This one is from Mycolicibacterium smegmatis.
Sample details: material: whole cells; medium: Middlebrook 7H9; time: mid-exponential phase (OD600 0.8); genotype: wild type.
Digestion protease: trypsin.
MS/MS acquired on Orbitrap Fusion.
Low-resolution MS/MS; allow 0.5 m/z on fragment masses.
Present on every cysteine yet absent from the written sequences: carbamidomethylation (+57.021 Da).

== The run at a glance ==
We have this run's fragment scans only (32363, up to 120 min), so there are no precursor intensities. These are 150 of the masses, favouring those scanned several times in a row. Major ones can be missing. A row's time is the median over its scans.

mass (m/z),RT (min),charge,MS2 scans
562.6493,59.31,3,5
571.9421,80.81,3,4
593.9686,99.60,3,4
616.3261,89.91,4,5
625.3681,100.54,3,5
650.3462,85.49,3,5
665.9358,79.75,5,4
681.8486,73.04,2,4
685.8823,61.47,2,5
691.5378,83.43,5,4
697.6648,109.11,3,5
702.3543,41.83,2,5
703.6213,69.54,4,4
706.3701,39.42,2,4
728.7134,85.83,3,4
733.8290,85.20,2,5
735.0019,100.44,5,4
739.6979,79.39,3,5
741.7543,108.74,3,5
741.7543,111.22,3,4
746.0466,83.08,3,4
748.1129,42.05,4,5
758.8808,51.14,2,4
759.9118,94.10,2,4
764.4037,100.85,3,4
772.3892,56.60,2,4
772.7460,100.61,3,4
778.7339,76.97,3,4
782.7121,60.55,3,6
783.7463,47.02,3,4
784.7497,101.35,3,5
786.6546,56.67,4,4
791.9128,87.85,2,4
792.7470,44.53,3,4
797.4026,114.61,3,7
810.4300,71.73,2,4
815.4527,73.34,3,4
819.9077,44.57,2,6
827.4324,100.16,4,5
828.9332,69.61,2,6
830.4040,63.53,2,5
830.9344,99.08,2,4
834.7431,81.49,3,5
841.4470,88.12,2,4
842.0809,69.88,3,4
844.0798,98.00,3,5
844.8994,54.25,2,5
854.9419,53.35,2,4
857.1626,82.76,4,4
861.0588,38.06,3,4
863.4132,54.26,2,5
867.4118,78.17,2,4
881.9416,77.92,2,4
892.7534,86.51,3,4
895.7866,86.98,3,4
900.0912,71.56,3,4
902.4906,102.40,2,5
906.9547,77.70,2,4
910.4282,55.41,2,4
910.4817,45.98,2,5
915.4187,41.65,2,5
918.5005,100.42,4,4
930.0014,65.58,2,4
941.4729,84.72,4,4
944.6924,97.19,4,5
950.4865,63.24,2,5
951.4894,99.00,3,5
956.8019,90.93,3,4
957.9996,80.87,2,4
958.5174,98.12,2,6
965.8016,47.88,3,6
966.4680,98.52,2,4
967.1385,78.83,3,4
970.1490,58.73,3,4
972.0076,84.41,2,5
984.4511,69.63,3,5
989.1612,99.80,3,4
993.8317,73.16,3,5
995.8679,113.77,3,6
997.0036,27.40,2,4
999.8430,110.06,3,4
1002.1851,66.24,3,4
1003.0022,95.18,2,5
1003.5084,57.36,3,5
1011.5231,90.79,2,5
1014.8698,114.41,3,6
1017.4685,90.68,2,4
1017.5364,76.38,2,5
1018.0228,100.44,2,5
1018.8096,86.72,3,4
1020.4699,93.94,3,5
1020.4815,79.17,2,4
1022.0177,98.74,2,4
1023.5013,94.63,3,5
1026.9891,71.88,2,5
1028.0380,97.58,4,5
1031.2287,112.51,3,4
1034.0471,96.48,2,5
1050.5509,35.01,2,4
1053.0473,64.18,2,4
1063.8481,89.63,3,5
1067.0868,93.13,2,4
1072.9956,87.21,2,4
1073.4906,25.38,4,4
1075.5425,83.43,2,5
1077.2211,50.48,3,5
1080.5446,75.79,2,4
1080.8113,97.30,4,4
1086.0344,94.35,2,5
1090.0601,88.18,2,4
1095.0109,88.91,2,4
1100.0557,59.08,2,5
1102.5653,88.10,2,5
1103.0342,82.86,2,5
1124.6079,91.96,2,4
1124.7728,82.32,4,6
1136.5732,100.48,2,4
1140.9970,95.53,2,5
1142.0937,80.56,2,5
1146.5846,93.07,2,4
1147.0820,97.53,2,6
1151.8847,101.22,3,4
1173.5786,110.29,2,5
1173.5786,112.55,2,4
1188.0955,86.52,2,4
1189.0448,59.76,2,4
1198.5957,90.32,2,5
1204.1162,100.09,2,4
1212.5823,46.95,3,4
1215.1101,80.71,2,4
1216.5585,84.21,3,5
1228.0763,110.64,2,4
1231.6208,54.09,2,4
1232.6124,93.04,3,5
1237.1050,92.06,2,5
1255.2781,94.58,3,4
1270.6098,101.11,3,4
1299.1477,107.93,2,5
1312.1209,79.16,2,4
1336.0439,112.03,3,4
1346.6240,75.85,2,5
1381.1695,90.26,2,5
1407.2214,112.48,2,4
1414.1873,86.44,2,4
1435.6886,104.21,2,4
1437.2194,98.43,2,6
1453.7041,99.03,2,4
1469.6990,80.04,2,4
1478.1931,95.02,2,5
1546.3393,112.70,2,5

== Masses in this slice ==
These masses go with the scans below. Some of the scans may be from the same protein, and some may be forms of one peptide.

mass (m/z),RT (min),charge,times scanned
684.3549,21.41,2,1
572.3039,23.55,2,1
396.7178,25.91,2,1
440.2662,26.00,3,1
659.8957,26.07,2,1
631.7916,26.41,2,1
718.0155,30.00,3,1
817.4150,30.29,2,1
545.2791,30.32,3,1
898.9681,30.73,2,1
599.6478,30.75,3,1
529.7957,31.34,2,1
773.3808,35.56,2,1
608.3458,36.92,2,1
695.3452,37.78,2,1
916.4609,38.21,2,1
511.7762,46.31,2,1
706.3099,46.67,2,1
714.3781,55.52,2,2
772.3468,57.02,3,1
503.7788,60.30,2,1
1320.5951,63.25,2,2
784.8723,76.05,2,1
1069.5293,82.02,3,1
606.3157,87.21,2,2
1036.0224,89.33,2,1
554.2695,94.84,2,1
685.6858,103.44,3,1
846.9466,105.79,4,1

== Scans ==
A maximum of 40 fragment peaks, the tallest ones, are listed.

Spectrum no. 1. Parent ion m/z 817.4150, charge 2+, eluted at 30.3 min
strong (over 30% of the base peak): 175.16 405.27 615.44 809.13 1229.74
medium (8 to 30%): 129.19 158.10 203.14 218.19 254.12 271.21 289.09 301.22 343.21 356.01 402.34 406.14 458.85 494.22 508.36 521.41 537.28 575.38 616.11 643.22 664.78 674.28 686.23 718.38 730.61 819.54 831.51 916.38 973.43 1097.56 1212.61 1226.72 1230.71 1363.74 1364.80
Ranking:
1. NRHEHELVVDVMR: 99%
Source protein: isochorismate synthase (entC, I7G5C0)
Annotated peaks: {"y1": 175.16, "y3": 405.27, "y6": 718.38, "y7": 831.51, "y10": 1226.72, "y11": 1363.74, "b2": 271.21, "b4": 537.28, "b5": 674.28, "b6^2": 402.34, "b7": 916.38, "b7^2": 458.85, "b8^2": 508.36, "b10": 1229.74, "b10^2": 615.44, "b12^2": 730.61, "y1-17": 158.10, "y2-17": 289.09, "b2-17": 254.12, "b10-17": 1212.61, "y9 or b9-17": 1097.56, "y3+i": 406.14, "b10+i": 1230.71, "y11+i": 1364.80}

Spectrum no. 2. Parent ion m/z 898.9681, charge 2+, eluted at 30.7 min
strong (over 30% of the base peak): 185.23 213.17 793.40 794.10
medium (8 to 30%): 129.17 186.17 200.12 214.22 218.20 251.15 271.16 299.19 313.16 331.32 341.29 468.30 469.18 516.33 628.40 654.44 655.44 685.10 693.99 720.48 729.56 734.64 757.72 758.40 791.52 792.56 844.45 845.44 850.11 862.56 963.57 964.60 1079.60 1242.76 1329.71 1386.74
Ranking:
1. VIAGAGSYDTAHSVHLAK: 99%
Source protein: 4-hydroxy-tetrahydrodipicolinate synthase (dapA, I7G0H6)
Annotated peaks: {"y2": 218.20, "y3": 331.32, "y4": 468.30, "y6": 654.44, "y7": 791.52, "y8": 862.56, "y9": 963.57, "y15^2": 757.72, "b2": 213.17, "b4": 341.29, "b14": 1329.71, "y1-18": 129.17, "y2-18": 200.12, "y8-18": 844.45, "a2": 185.23, "a4 or y3-18": 313.16, "y8-18+i": 845.44}

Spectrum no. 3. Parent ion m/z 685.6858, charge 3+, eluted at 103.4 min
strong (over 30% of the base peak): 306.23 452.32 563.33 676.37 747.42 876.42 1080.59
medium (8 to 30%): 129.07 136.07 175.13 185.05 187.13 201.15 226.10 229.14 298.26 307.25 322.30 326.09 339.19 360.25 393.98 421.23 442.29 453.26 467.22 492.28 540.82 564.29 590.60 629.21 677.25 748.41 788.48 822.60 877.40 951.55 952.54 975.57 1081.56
Ranking:
1. LPQIPATTEEVEALAADMR: 99%
Source protein: 4-hydroxy-tetrahydrodipicolinate synthase (dapA, I7G0H6)
Annotated peaks: {"y1": 175.13, "y2": 306.23, "y3": 421.23, "y4": 492.28, "y5": 563.33, "y6": 676.37, "y7": 747.42, "y8": 876.42, "y9": 975.57, "b3": 339.19, "b4": 452.32, "b8": 822.60, "b9": 951.55, "b10": 1080.59, "b10^2": 540.82, "b11^2": 590.60, "b3-17": 322.30, "b4+i": 453.26, "y5+i": 564.29, "y6+i": 677.25, "y7+i": 748.41, "y8+i": 877.40, "b9+i": 952.54, "b10+i": 1081.56}

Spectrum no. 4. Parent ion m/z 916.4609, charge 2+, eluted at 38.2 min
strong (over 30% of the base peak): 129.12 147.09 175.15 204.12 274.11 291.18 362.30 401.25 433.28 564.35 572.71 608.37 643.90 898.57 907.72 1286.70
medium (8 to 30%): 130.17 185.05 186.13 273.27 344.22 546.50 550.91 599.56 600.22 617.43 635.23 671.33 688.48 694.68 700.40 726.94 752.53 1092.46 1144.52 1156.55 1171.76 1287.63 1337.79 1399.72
Ranking:
1. SADLETDRANAAALAASGK: 99%
Source protein: isochorismate synthase (entC, I7G5C0)
Annotated peaks: {"y1": 147.09, "y2": 204.12, "y3": 291.18, "y4": 362.30, "y5": 433.28, "y6": 546.50, "y7": 617.43, "y8": 688.48, "y12^2": 550.91, "b3": 274.11, "b11": 1144.52, "b11^2": 572.71, "b13": 1286.70, "b13^2": 643.90, "b14": 1399.72, "b14^2": 700.40, "y1-18": 129.12, "y3-18": 273.27, "y4-18": 344.22, "y8-17": 671.33, "y13^2 or b12^2": 608.37, "precursor-18^2": 907.72, "b13+i": 1287.63}

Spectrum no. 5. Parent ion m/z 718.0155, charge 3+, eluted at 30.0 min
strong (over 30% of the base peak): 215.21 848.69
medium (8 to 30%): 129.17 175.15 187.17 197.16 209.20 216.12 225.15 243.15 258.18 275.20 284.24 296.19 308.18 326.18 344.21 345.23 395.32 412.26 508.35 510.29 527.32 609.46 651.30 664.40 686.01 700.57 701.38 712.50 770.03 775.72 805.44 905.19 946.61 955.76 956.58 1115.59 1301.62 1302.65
Ranking:
1. EITLSAHVWHNAEHDHQK: 99%
Source protein: Luciferase-like protein (MSMEI_3215, I7FLS4)
Annotated peaks: {"y2": 275.20, "y3": 412.26, "y4": 527.32, "y5": 664.40, "y9": 1115.59, "y10": 1301.62, "y10^2": 651.30, "y14^2": 848.69, "y15^2": 905.19, "y16^2": 955.76, "b2": 243.15, "b3": 344.21, "b6^2": 308.18, "y1-18": 129.17, "y2-17": 258.18, "y3-17": 395.32, "y16-18^2": 946.61, "b2-18": 225.15, "b3-18": 326.18, "a2": 215.21, "y4-17 or b9-18^2": 510.29, "y10+i": 1302.65}

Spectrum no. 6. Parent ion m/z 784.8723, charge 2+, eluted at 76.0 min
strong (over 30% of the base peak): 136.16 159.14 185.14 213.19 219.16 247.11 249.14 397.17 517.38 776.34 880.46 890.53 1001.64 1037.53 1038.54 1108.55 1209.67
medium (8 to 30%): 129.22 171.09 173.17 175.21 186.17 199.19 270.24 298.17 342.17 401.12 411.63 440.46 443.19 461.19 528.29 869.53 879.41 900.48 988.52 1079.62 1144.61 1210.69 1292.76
Ranking:
1. DMLTAFNSGDVATAR: 99%
Source protein: 4-hydroxy-tetrahydrodipicolinate synthase (dapA, I7G0H6)
Annotated peaks: {"y1": 175.21, "y5": 517.38, "y9": 890.53, "y10": 1037.53, "y11": 1108.55, "y12": 1209.67, "b2": 247.11, "b4": 461.19, "b8": 880.46, "b3-18": 342.17, "b4-18": 443.19, "a2": 219.16, "y10+i": 1038.54, "y12+i": 1210.69}

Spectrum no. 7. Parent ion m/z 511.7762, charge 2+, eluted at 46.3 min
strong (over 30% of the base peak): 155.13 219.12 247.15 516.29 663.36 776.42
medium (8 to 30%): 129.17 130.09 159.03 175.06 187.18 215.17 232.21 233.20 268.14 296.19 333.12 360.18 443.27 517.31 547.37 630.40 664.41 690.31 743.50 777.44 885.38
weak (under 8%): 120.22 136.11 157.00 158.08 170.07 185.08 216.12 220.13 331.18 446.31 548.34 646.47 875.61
Ranking:
1. M[+15.9949]VLFGQVGR: 99%
Source protein: Acetylglutamate kinase (argB, A0QYT0)
Annotated peaks: {"y1": 175.06, "y2": 232.21, "y3": 331.18, "y5": 516.29, "y6": 663.36, "y7": 776.42, "y8": 875.61, "b2": 247.15, "b3": 360.18, "y1-17": 158.08, "y2-17": 215.17, "y6-17": 646.47, "a2": 219.12, "y5+i": 517.31, "y6+i": 664.41, "y7+i": 777.44}

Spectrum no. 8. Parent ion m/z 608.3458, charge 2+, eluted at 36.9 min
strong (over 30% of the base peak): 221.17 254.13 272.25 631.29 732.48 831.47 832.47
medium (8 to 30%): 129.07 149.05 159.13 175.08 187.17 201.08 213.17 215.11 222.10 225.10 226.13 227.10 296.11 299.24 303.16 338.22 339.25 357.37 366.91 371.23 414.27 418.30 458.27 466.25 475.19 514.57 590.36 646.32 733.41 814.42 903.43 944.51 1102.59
Ranking:
1. LGTLVTGVHYR: 99%
Source protein: Luciferase-like protein (MSMEI_3215, I7FLS4)
Annotated peaks: {"y1": 175.08, "y2": 338.22, "y3": 475.19, "y5": 631.29, "y6": 732.48, "y6^2": 366.91, "y7": 831.47, "y8": 944.51, "y10": 1102.59, "b3": 272.25, "y3-17": 458.27, "y7-17": 814.42, "b3-18": 254.13, "b5-18": 466.25, "y6+i": 733.41, "y7+i": 832.47}

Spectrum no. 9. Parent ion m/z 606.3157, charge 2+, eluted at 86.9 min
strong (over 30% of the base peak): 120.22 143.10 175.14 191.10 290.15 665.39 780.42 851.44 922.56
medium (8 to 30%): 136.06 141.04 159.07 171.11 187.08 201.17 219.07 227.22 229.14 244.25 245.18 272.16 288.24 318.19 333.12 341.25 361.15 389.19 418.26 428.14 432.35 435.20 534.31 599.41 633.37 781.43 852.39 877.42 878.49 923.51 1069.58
Ranking:
1. AAFAADMVFLR: 99%
Source protein: Acetylglutamate kinase (argB, A0QYT0)
Annotated peaks: {"y1": 175.14, "y2": 288.24, "y3": 435.20, "y4": 534.31, "y5": 665.39, "y6": 780.42, "y7": 851.44, "y8": 922.56, "y9": 1069.58, "b2": 143.10, "b3": 290.15, "b4": 361.15, "b5": 432.35, "y3-17": 418.26, "b3-18": 272.16, "a4 or y5^2": 333.12, "Imm-F": 120.22, "y6+i": 781.43, "y7+i": 852.39, "y8+i": 923.51}

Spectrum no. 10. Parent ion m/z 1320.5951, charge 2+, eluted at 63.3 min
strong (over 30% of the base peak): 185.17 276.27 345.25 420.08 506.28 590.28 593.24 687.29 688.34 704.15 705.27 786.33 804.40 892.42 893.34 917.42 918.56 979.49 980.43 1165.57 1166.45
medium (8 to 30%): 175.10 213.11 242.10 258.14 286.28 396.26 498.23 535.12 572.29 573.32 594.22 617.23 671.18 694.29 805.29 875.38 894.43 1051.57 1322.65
Ranking:
1. LVDSGCDGLVLSGTTGESPTTSDDEK: 90%
Source protein: 4-hydroxy-tetrahydrodipicolinate synthase (dapA, I7G0H6)
Annotated peaks: {"y2": 276.27, "y4": 506.28, "y5": 593.24, "y6": 694.29, "y8": 892.42, "y9": 979.49, "y11": 1165.57, "b2": 213.11, "b8": 804.40, "b9": 917.42, "y2-18": 258.14, "y8-17": 875.38, "b8-18": 786.33, "a2": 185.17, "y5+i": 594.22, "b8+i": 805.29}

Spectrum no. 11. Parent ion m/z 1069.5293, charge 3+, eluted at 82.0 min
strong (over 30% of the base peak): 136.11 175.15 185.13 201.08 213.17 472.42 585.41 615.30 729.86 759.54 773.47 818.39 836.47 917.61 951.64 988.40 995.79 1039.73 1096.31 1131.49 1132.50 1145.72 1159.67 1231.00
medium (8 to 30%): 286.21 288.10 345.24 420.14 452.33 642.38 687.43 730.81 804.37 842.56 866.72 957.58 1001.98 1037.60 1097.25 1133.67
Against scan 10, the neutral mass is about 566.39 Da heavier. The peaks in common include scan 10's b2 and b8. Moved by the same mass: that scan's y2 to 842.56 (y7 here), y5 to 1159.67 (y10 here).
Ranking:
1. LVDSGCDGLVLSGTTGESPTTSDDEKIALLR: 99%
Source protein: 4-hydroxy-tetrahydrodipicolinate synthase (dapA, I7G0H6)
Annotated peaks: {"y1": 175.15, "y2": 288.10, "y4": 472.42, "y5": 585.41, "y7": 842.56, "y8": 957.58, "y10": 1159.67, "y14^2": 773.47, "y16^2": 866.72, "y19^2": 995.79, "y20^2": 1039.73, "y21^2": 1096.31, "y22^2": 1145.72, "y24^2": 1231.00, "b2": 213.17, "b8": 804.37, "a2": 185.13}

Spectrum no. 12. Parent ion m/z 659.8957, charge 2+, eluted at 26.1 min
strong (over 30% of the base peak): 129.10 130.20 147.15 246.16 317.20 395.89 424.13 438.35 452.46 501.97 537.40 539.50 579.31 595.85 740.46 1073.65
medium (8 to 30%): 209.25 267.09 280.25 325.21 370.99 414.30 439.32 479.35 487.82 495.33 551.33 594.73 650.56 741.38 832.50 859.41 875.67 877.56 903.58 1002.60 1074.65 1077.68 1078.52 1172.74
Ranking:
1. KLAEHPNIVAVK: 99%
Source protein: 4-hydroxy-tetrahydrodipicolinate synthase (dapA, I7G0H6)
Annotated peaks: {"y1": 147.15, "y2": 246.16, "y3": 317.20, "y7": 740.46, "y7^2": 370.99, "y8": 877.56, "y10": 1077.68, "y10^2": 539.50, "y11^2": 595.85, "b5": 579.31, "b7^2": 395.89, "b8": 903.58, "b8^2": 452.46, "b9": 1002.60, "b9^2": 501.97, "b10": 1073.65, "b10^2": 537.40, "b11": 1172.74, "y1-18": 129.10, "a4": 414.30, "a5": 551.33, "y7+i": 741.38, "b10+i": 1074.65, "y10+i": 1078.52}

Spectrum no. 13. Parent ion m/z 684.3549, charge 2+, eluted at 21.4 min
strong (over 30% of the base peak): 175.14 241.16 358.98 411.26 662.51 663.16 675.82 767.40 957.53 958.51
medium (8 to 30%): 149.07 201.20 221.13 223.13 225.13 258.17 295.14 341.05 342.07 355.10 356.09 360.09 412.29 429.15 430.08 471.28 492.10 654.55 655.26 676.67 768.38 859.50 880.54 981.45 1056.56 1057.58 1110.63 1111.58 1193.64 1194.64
Ranking:
1. TRETLPSGDVHR: 99%
Source protein: isochorismate synthase (entC, I7G5C0)
Annotated peaks: {"y1": 175.14, "y3": 411.26, "y7": 767.40, "y8": 880.54, "y9": 981.45, "y10": 1110.63, "b2": 258.17, "b9": 957.53, "b10": 1056.56, "b11": 1193.64, "y2-17": 295.14, "b2-17": 241.16, "b4-17": 471.28, "precursor-18^2": 675.82, "y3+i": 412.29, "b9+i": 958.51, "y10+i": 1111.58, "b11+i": 1194.64}

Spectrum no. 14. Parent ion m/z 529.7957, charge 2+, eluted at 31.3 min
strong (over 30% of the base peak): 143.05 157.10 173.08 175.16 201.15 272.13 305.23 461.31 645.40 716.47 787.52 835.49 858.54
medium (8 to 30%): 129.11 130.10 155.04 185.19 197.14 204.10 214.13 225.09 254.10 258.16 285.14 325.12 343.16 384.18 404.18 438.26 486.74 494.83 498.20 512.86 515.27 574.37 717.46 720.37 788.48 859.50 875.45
Ranking:
1. AEAAAALGVTGK: 99%
Source protein: Transcriptional regulator-like protein (MSMEI_3798, I7GAS5)
Annotated peaks: {"y2": 204.10, "y3": 305.23, "y4": 404.18, "y5": 461.31, "y6": 574.37, "y7": 645.40, "y8": 716.47, "y9": 787.52, "y10": 858.54, "b2": 201.15, "b3": 272.13, "b4": 343.16, "y1-18": 129.11, "b3-18": 254.10, "b4-18": 325.12, "a2": 173.08, "y8+i": 717.46, "y9+i": 788.48, "y10+i": 859.50}

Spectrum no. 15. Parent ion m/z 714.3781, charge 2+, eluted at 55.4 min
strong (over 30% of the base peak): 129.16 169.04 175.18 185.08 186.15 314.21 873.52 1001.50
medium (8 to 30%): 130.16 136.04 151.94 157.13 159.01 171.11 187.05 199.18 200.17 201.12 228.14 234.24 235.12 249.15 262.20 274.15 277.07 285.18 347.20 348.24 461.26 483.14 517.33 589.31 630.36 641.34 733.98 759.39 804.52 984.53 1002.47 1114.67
Ranking:
1. IAELQNELNEVR: 99%
Source protein: Transcriptional regulator (MSMEG_0155, A0QNT3)
Annotated peaks: {"y1": 175.18, "y2": 274.15, "y4": 517.33, "y5": 630.36, "y6": 759.39, "y7": 873.52, "y8": 1001.50, "y9": 1114.67, "b2": 185.08, "b3": 314.21, "y8-17": 984.53, "a6": 641.34, "a2 or y1-18": 157.13, "y8+i": 1002.47}

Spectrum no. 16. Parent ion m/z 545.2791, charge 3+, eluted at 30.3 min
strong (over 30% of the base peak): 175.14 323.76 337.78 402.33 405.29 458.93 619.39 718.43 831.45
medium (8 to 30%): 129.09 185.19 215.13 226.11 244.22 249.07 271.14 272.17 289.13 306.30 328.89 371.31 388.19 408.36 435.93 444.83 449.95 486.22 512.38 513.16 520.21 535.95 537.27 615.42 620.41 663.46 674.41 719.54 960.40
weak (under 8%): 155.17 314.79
The same neutral mass as scan 1, at another charge and at about the same time. Shared peaks include that scan's b5, b6^2, b7^2, b10^2, y1, y3, y6 and y7.
Ranking:
1. NRHEHELVVDVMR: 99%
Source protein: isochorismate synthase (entC, I7G5C0)
Annotated peaks: {"y1": 175.14, "y3": 405.29, "y5": 619.39, "y6": 718.43, "y7": 831.45, "y8": 960.40, "b2": 271.14, "b3": 408.36, "b4": 537.27, "b5": 674.41, "b5^2": 337.78, "b6^2": 402.33, "b7^2": 458.93, "b10^2": 615.42, "y2-17": 289.13, "y3-17": 388.19, "y2 or b7^3": 306.30, "y4 or b4-17": 520.21, "y5+i": 620.41, "y6+i": 719.54}

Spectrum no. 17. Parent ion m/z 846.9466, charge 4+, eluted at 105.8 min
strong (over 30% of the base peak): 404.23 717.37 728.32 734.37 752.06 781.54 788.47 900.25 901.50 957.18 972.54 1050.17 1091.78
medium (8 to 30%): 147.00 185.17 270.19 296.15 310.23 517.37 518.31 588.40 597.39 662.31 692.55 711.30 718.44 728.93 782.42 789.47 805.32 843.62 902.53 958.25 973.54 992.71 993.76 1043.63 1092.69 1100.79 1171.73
Ranking:
1. IPVVSTIAPDADGVVHNINADTAAAALAEALGAEK: 99%
Source protein: Acetylglutamate kinase (argB, A0QYT0)
Annotated peaks: {"y1": 147.00, "y4": 404.23, "y5": 517.37, "y6": 588.40, "y7": 717.37, "y8": 788.47, "y9": 901.50, "y10": 972.54, "y11": 1043.63, "b3": 310.23, "b6": 597.39, "b8": 781.54, "b17^2": 843.62, "b18^2": 900.25, "b19^2": 957.18, "b20^2": 992.71, "b21^2": 1050.17, "b22^2": 1100.79, "b24^2": 1171.73, "b7-18 or y15-18^2": 692.55, "y7+i": 718.44, "b8+i": 782.42, "y8+i": 789.47, "y9+i": 902.53, "y10+i": 973.54}

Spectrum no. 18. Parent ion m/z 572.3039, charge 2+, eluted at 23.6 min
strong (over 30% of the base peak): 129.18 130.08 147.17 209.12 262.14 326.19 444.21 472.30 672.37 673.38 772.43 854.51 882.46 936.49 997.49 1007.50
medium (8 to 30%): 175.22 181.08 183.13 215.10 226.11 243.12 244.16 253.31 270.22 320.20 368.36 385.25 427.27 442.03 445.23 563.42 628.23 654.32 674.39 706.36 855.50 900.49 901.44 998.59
Ranking:
1. LRDADTPLDK: 99%
Source protein: isochorismate synthase (entC, I7G5C0)
Annotated peaks: {"y1": 147.17, "y2": 262.14, "y4": 472.30, "b2": 270.22, "b3": 385.25, "b6": 672.37, "b8": 882.46, "b9": 997.49, "y1-18": 129.18, "b2-17": 253.31, "b3-17": 368.36, "b6-18": 654.32, "precursor-18^2": 563.42, "b9+i": 998.59}

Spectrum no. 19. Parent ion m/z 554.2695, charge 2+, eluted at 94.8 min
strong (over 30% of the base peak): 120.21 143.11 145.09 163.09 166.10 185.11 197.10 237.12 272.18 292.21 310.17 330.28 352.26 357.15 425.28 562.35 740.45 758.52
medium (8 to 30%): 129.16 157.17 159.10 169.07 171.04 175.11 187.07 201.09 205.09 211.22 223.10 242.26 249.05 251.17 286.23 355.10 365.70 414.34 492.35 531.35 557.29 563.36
Ranking:
1. AGIDGLAAEFGS: 99%
Source protein: Enoyl-CoA hydratase EchA3 (echA3, I7G5A7)
Annotated peaks: {"y2": 163.09, "y3": 310.17, "b2": 129.16, "b3": 242.26, "b4": 357.15, "b5": 414.34, "Imm-F": 120.21}

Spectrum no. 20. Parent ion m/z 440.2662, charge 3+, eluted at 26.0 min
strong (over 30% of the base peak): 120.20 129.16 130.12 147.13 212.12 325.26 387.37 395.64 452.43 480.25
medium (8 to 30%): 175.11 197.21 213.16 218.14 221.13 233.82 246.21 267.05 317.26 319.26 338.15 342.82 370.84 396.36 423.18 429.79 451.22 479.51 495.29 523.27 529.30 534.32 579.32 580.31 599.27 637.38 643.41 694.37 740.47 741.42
Same neutral mass as scan 12, at another charge and at about the same time. Shared peaks include scan 12's b5, b7^2, b8^2, y1, y2, y3, y7 and y7^2.
Ranking:
1. KLAEHPNIVAVK: 99%
Source protein: 4-hydroxy-tetrahydrodipicolinate synthase (dapA, I7G0H6)
Annotated peaks: {"y1": 147.13, "y2": 246.21, "y3": 317.26, "y5": 529.30, "y6": 643.41, "y7": 740.47, "y7^2": 370.84, "b5": 579.32, "b7^2": 395.64, "b8^2": 452.43, "y1-18": 129.16}

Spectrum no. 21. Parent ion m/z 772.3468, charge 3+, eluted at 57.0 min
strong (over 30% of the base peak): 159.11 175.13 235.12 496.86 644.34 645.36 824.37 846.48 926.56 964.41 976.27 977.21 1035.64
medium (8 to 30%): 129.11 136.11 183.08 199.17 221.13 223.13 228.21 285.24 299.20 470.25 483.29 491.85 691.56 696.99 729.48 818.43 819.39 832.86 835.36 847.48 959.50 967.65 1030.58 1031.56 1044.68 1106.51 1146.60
Ranking:
1. HFANPAEGWAGAAAETCAEAQR: 90%
Source protein: Uncharacterized protein (MSMEI_0076, I7FCE3)
Annotated peaks: {"y1": 175.13, "y7": 835.36, "y8": 964.41, "y9": 1035.64, "y10": 1106.51, "b2": 285.24, "b4": 470.25, "b8": 824.37, "y7-17": 818.43, "y13-18^2": 644.34, "Imm-W": 159.11}

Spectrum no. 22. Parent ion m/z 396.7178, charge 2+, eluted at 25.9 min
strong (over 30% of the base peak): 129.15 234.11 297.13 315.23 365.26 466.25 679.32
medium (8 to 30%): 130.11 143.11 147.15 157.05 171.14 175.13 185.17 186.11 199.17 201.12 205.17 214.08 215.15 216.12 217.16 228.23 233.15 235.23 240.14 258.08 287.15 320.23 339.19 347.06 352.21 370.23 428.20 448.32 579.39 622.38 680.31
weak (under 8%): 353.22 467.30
Ranking:
1. LGGVTMSK: 99%
Source protein: 4-hydroxy-tetrahydrodipicolinate synthase (dapA, I7G0H6)
Annotated peaks: {"y1": 147.15, "y2": 234.11, "y3": 365.26, "y4": 466.25, "y6": 622.38, "y7": 679.32, "b2": 171.14, "b3": 228.23, "b5": 428.20, "y1-18": 129.15, "y2-18": 216.12, "a2": 143.11, "y4+i": 467.30, "y7+i": 680.31}

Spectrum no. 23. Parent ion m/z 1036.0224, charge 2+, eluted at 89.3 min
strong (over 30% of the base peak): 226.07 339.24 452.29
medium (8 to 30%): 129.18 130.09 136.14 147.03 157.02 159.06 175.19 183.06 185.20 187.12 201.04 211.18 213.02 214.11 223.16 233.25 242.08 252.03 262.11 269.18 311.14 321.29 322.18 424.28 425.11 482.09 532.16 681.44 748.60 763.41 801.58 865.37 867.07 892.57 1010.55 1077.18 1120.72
Against scan 3, the neutral mass is about 15.99 Da heavier. Shared peaks include scan 3's b3, b4 and y1. Moved by the same mass: scan 3's y7 to 763.41, y8 to 892.57.
Ranking:
1. LPQIPATTEEVEALAADM[+15.9949]R: 90%
Source protein: 4-hydroxy-tetrahydrodipicolinate synthase (dapA, I7G0H6)
Annotated peaks: {"y1": 175.19, "y7": 763.41, "y8": 892.57, "y10": 1120.72, "y16^2": 867.07, "b2": 211.18, "b3": 339.24, "b4": 452.29, "y15-18^2": 801.58, "b3-18": 321.29, "a2": 183.06, "a4": 424.28, "y2 or b3-17": 322.18}

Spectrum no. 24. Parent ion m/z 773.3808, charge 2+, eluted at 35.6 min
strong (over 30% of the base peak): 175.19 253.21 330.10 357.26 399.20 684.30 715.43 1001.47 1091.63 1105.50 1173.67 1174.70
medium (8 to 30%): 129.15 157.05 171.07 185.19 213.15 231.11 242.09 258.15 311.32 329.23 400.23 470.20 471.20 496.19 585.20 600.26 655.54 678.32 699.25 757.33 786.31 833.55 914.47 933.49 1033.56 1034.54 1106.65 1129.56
Ranking:
1. LAQEATTFVDAHDK: 99%
Source protein: Uncharacterized protein (MSMEI_0076, I7FCE3)
Annotated peaks: {"y3": 399.20, "y4": 470.20, "y5": 585.20, "y6": 684.30, "y9": 1033.56, "b2": 185.19, "b7": 715.43, "y1-18": 129.15, "y8-18": 914.47, "b5-17": 496.19, "b11-18": 1129.56, "a2": 157.05, "a9": 933.49}

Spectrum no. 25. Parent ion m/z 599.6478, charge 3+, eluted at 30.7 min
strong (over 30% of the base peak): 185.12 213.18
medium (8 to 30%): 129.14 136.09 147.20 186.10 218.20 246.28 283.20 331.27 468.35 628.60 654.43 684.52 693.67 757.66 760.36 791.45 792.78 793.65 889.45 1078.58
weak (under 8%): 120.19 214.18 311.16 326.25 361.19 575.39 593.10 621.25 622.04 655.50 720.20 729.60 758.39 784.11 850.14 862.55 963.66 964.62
The same neutral mass as scan 2, in a different charge state and at about the same time. The peaks in common include that scan's y2, y3, y4, y6, y7, y8, y9 and y15^2.
Ranking:
1. VIAGAGSYDTAHSVHLAK: 99%
Source protein: 4-hydroxy-tetrahydrodipicolinate synthase (dapA, I7G0H6)
Annotated peaks: {"y1": 147.20, "y2": 218.20, "y3": 331.27, "y4": 468.35, "y6": 654.43, "y7": 791.45, "y8": 862.55, "y9": 963.66, "y10": 1078.58, "y11^2": 621.25, "y13^2": 693.67, "y15^2": 757.66, "y16^2": 792.78, "b2": 213.18, "y1-18": 129.14, "y13-18^2": 684.52, "y16-18^2": 784.11, "a2": 185.12, "Imm-Y": 136.09}

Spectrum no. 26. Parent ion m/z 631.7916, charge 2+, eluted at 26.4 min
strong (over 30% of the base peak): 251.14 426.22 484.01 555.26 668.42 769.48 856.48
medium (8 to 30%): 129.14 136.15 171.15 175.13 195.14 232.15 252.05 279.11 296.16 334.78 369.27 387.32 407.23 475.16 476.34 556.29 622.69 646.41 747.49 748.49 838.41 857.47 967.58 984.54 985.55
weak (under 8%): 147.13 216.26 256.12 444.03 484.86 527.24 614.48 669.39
Ranking:
1. DYQSTLEGHGR: 99%
Source protein: Uncharacterized protein (MSMEI_0076, I7FCE3)
Annotated peaks: {"y1": 175.13, "y2": 232.15, "y3": 369.27, "y4": 426.22, "y5": 555.26, "y6": 668.42, "y6^2": 334.78, "y7": 769.48, "y8": 856.48, "y9": 984.54, "b2": 279.11, "b3": 407.23, "y8-18": 838.41, "y9-17": 967.58, "y9-18^2": 484.01, "a2": 251.14, "precursor-18^2": 622.69, "Imm-Y": 136.15, "y5+i": 556.29, "y6+i": 669.39, "y8+i": 857.47, "y9+i": 985.55}

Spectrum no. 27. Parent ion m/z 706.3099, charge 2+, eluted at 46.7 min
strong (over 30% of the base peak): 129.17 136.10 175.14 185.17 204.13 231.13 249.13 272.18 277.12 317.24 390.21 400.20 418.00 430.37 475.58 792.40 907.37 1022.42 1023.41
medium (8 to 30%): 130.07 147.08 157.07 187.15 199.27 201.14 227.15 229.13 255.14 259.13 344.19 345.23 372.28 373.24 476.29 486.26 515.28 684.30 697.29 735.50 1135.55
Ranking:
1. EFIDDGGYDQPR: 99%
Source protein: Hercynine oxygenase (egtB, A0R5N0)
Annotated peaks: {"y1": 175.14, "y2": 272.18, "y3": 400.20, "y4": 515.28, "y6": 735.50, "y7": 792.40, "y8": 907.37, "y9": 1022.42, "y10": 1135.55, "b2": 277.12, "b3": 390.21, "y1-18": 157.07, "y2-17": 255.14, "b2-18": 259.13, "b3-18": 372.28, "a2": 249.13, "precursor-18^2": 697.29, "Imm-Y": 136.10, "y9+i": 1023.41}

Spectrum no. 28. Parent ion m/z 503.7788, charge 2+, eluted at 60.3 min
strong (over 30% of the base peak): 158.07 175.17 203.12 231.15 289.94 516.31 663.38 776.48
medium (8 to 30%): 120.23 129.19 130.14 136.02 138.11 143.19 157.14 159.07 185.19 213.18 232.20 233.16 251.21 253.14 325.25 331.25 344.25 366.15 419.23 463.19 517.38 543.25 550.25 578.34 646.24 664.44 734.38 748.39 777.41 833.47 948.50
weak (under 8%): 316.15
Relative to scan 7, this peptide measures about 15.99 Da lighter. Shared peaks include scan 7's y1, y2, y3, y5, y6 and y7. Shifted by that mass: that scan's b2 to 231.15, b3 to 344.25.
Ranking:
1. MVLFGQVGR: 99%
Source protein: Acetylglutamate kinase (argB, A0QYT0)
Annotated peaks: {"y1": 175.17, "y2": 232.20, "y3": 331.25, "y5": 516.31, "y6": 663.38, "y7": 776.48, "b2": 231.15, "b3": 344.25, "y1-18": 157.14, "b2-18": 213.18, "a2": 203.12, "a3": 316.15, "Imm-F": 120.23, "y5+i": 517.38, "y6+i": 664.44, "y7+i": 777.41}

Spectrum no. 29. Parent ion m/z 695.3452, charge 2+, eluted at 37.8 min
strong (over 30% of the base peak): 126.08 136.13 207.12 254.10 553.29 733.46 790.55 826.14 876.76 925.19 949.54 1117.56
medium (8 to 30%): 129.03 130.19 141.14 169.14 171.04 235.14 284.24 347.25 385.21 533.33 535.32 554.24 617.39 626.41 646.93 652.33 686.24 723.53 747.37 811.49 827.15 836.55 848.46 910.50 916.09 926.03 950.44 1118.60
Ranking:
1. YGDSMLAVPATHK: 99%
Source protein: Transcriptional regulator (MSMEG_0155, A0QNT3)
Annotated peaks: {"y2": 284.24, "y3": 385.21, "y5": 553.29, "y6": 652.33, "y7": 723.53, "y8": 836.55, "y1-18": 129.03, "y5-18": 535.32, "precursor-18^2": 686.24}

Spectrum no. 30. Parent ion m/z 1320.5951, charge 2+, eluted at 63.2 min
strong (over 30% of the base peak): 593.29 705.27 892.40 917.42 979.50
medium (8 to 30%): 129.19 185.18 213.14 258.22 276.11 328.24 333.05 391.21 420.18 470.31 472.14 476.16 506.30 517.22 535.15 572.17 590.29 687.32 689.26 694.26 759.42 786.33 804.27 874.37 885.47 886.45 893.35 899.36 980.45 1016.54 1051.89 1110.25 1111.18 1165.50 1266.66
The same precursor as scan 10 and at about the same time. Shared peaks include that scan's b9, y2, y4, y5, y6, y8, y9 and y11.
Ranking:
1. LVDSGCDGLVLSGTTGESPTTSDDEK: 99%
Source protein: 4-hydroxy-tetrahydrodipicolinate synthase (dapA, I7G0H6)
Annotated peaks: {"y2": 276.11, "y3": 391.21, "y4": 506.30, "y5": 593.29, "y6": 694.26, "y8": 892.40, "y9": 979.50, "y11": 1165.50, "y12": 1266.66, "b2": 213.14, "b3": 328.24, "b5": 472.14, "b8": 804.27, "b9": 917.42, "b10": 1016.54, "y1-18": 129.19, "y2-18": 258.22, "y8-18": 874.37, "b8-18": 786.33, "b9-18": 899.36, "a2": 185.18, "y8+i": 893.35, "y9+i": 980.45}

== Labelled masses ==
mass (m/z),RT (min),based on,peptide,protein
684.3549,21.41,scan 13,TRETLPSGDVHR,entC
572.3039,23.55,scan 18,LRDADTPLDK,entC
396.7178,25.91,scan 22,LGGVTMSK,dapA
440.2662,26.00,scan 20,KLAEHPNIVAVK,dapA
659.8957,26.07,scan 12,KLAEHPNIVAVK,dapA
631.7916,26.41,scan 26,DYQSTLEGHGR,Uncharacterized protein (I7FCE3)
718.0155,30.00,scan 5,EITLSAHVWHNAEHDHQK,Luciferase-like protein (I7FLS4)
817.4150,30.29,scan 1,NRHEHELVVDVMR,entC
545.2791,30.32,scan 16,NRHEHELVVDVMR,entC
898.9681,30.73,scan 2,VIAGAGSYDTAHSVHLAK,dapA
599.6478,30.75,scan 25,VIAGAGSYDTAHSVHLAK,dapA
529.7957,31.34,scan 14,AEAAAALGVTGK,Transcriptional regulator-like protein (I7GAS5)
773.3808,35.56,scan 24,LAQEATTFVDAHDK,Uncharacterized protein (I7FCE3)
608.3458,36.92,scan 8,LGTLVTGVHYR,Luciferase-like protein (I7FLS4)
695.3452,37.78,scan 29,YGDSMLAVPATHK,Transcriptional regulator (A0QNT3)
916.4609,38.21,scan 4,SADLETDRANAAALAASGK,entC
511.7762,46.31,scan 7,M[+15.9949]VLFGQVGR,argB
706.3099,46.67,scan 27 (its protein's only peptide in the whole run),EFIDDGGYDQPR,egtB (rests on one peptide)
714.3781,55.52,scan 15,IAELQNELNEVR,Transcriptional regulator (A0QNT3)
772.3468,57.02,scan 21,HFANPAEGWAGAAAETCAEAQR,Uncharacterized protein (I7FCE3)
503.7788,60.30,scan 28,MVLFGQVGR,argB
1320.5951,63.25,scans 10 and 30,LVDSGCDGLVLSGTTGESPTTSDDEK,dapA
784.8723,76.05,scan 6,DMLTAFNSGDVATAR,dapA
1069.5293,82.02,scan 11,LVDSGCDGLVLSGTTGESPTTSDDEKIALLR,dapA
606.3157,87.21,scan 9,AAFAADMVFLR,argB
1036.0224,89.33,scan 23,LPQIPATTEEVEALAADM[+15.9949]R,dapA
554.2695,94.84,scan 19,AGIDGLAAEFGS,echA3
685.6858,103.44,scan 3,LPQIPATTEEVEALAADMR,dapA
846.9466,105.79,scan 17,IPVVSTIAPDADGVVHNINADTAAAALAEALGAEK,argB

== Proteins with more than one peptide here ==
- Scans 1, 4, 13, 16 and 18: 4 peptides of isochorismate synthase (entC, I7G5C0). These scans cover residues 85-96, 106-115 and 193-224 of its 367 residues.
- Scans 2, 3, 6, 10, 11, 12, 20, 22, 23, 25 and 30: 7 peptides of 4-hydroxy-tetrahydrodipicolinate synthase (dapA, I7G0H6). These scans cover residues 41-71, 83-100, 160-171, 224-238, 254-261 and 276-294 of its 300 residues.
- Scans 5 and 8: 2 peptides of Luciferase-like protein (MSMEI_3215, I7FLS4). These scans cover residues 69-79 and 222-239 of its 286 residues.
- Scans 7, 9, 17 and 28: 3 peptides of Acetylglutamate kinase (argB, A0QYT0). These scans cover residues 46-56, 102-110 and 173-207 of its 293 residues.
- Scans 15 and 29: 2 peptides of Transcriptional regulator (MSMEG_0155, A0QNT3). These scans cover residues 84-96 and 141-152 of its 156 residues.
- Scans 21, 24 and 26: 3 peptides of Uncharacterized protein (MSMEI_0076, I7FCE3). These scans cover residues 162-194 and 210-223 of its 520 residues.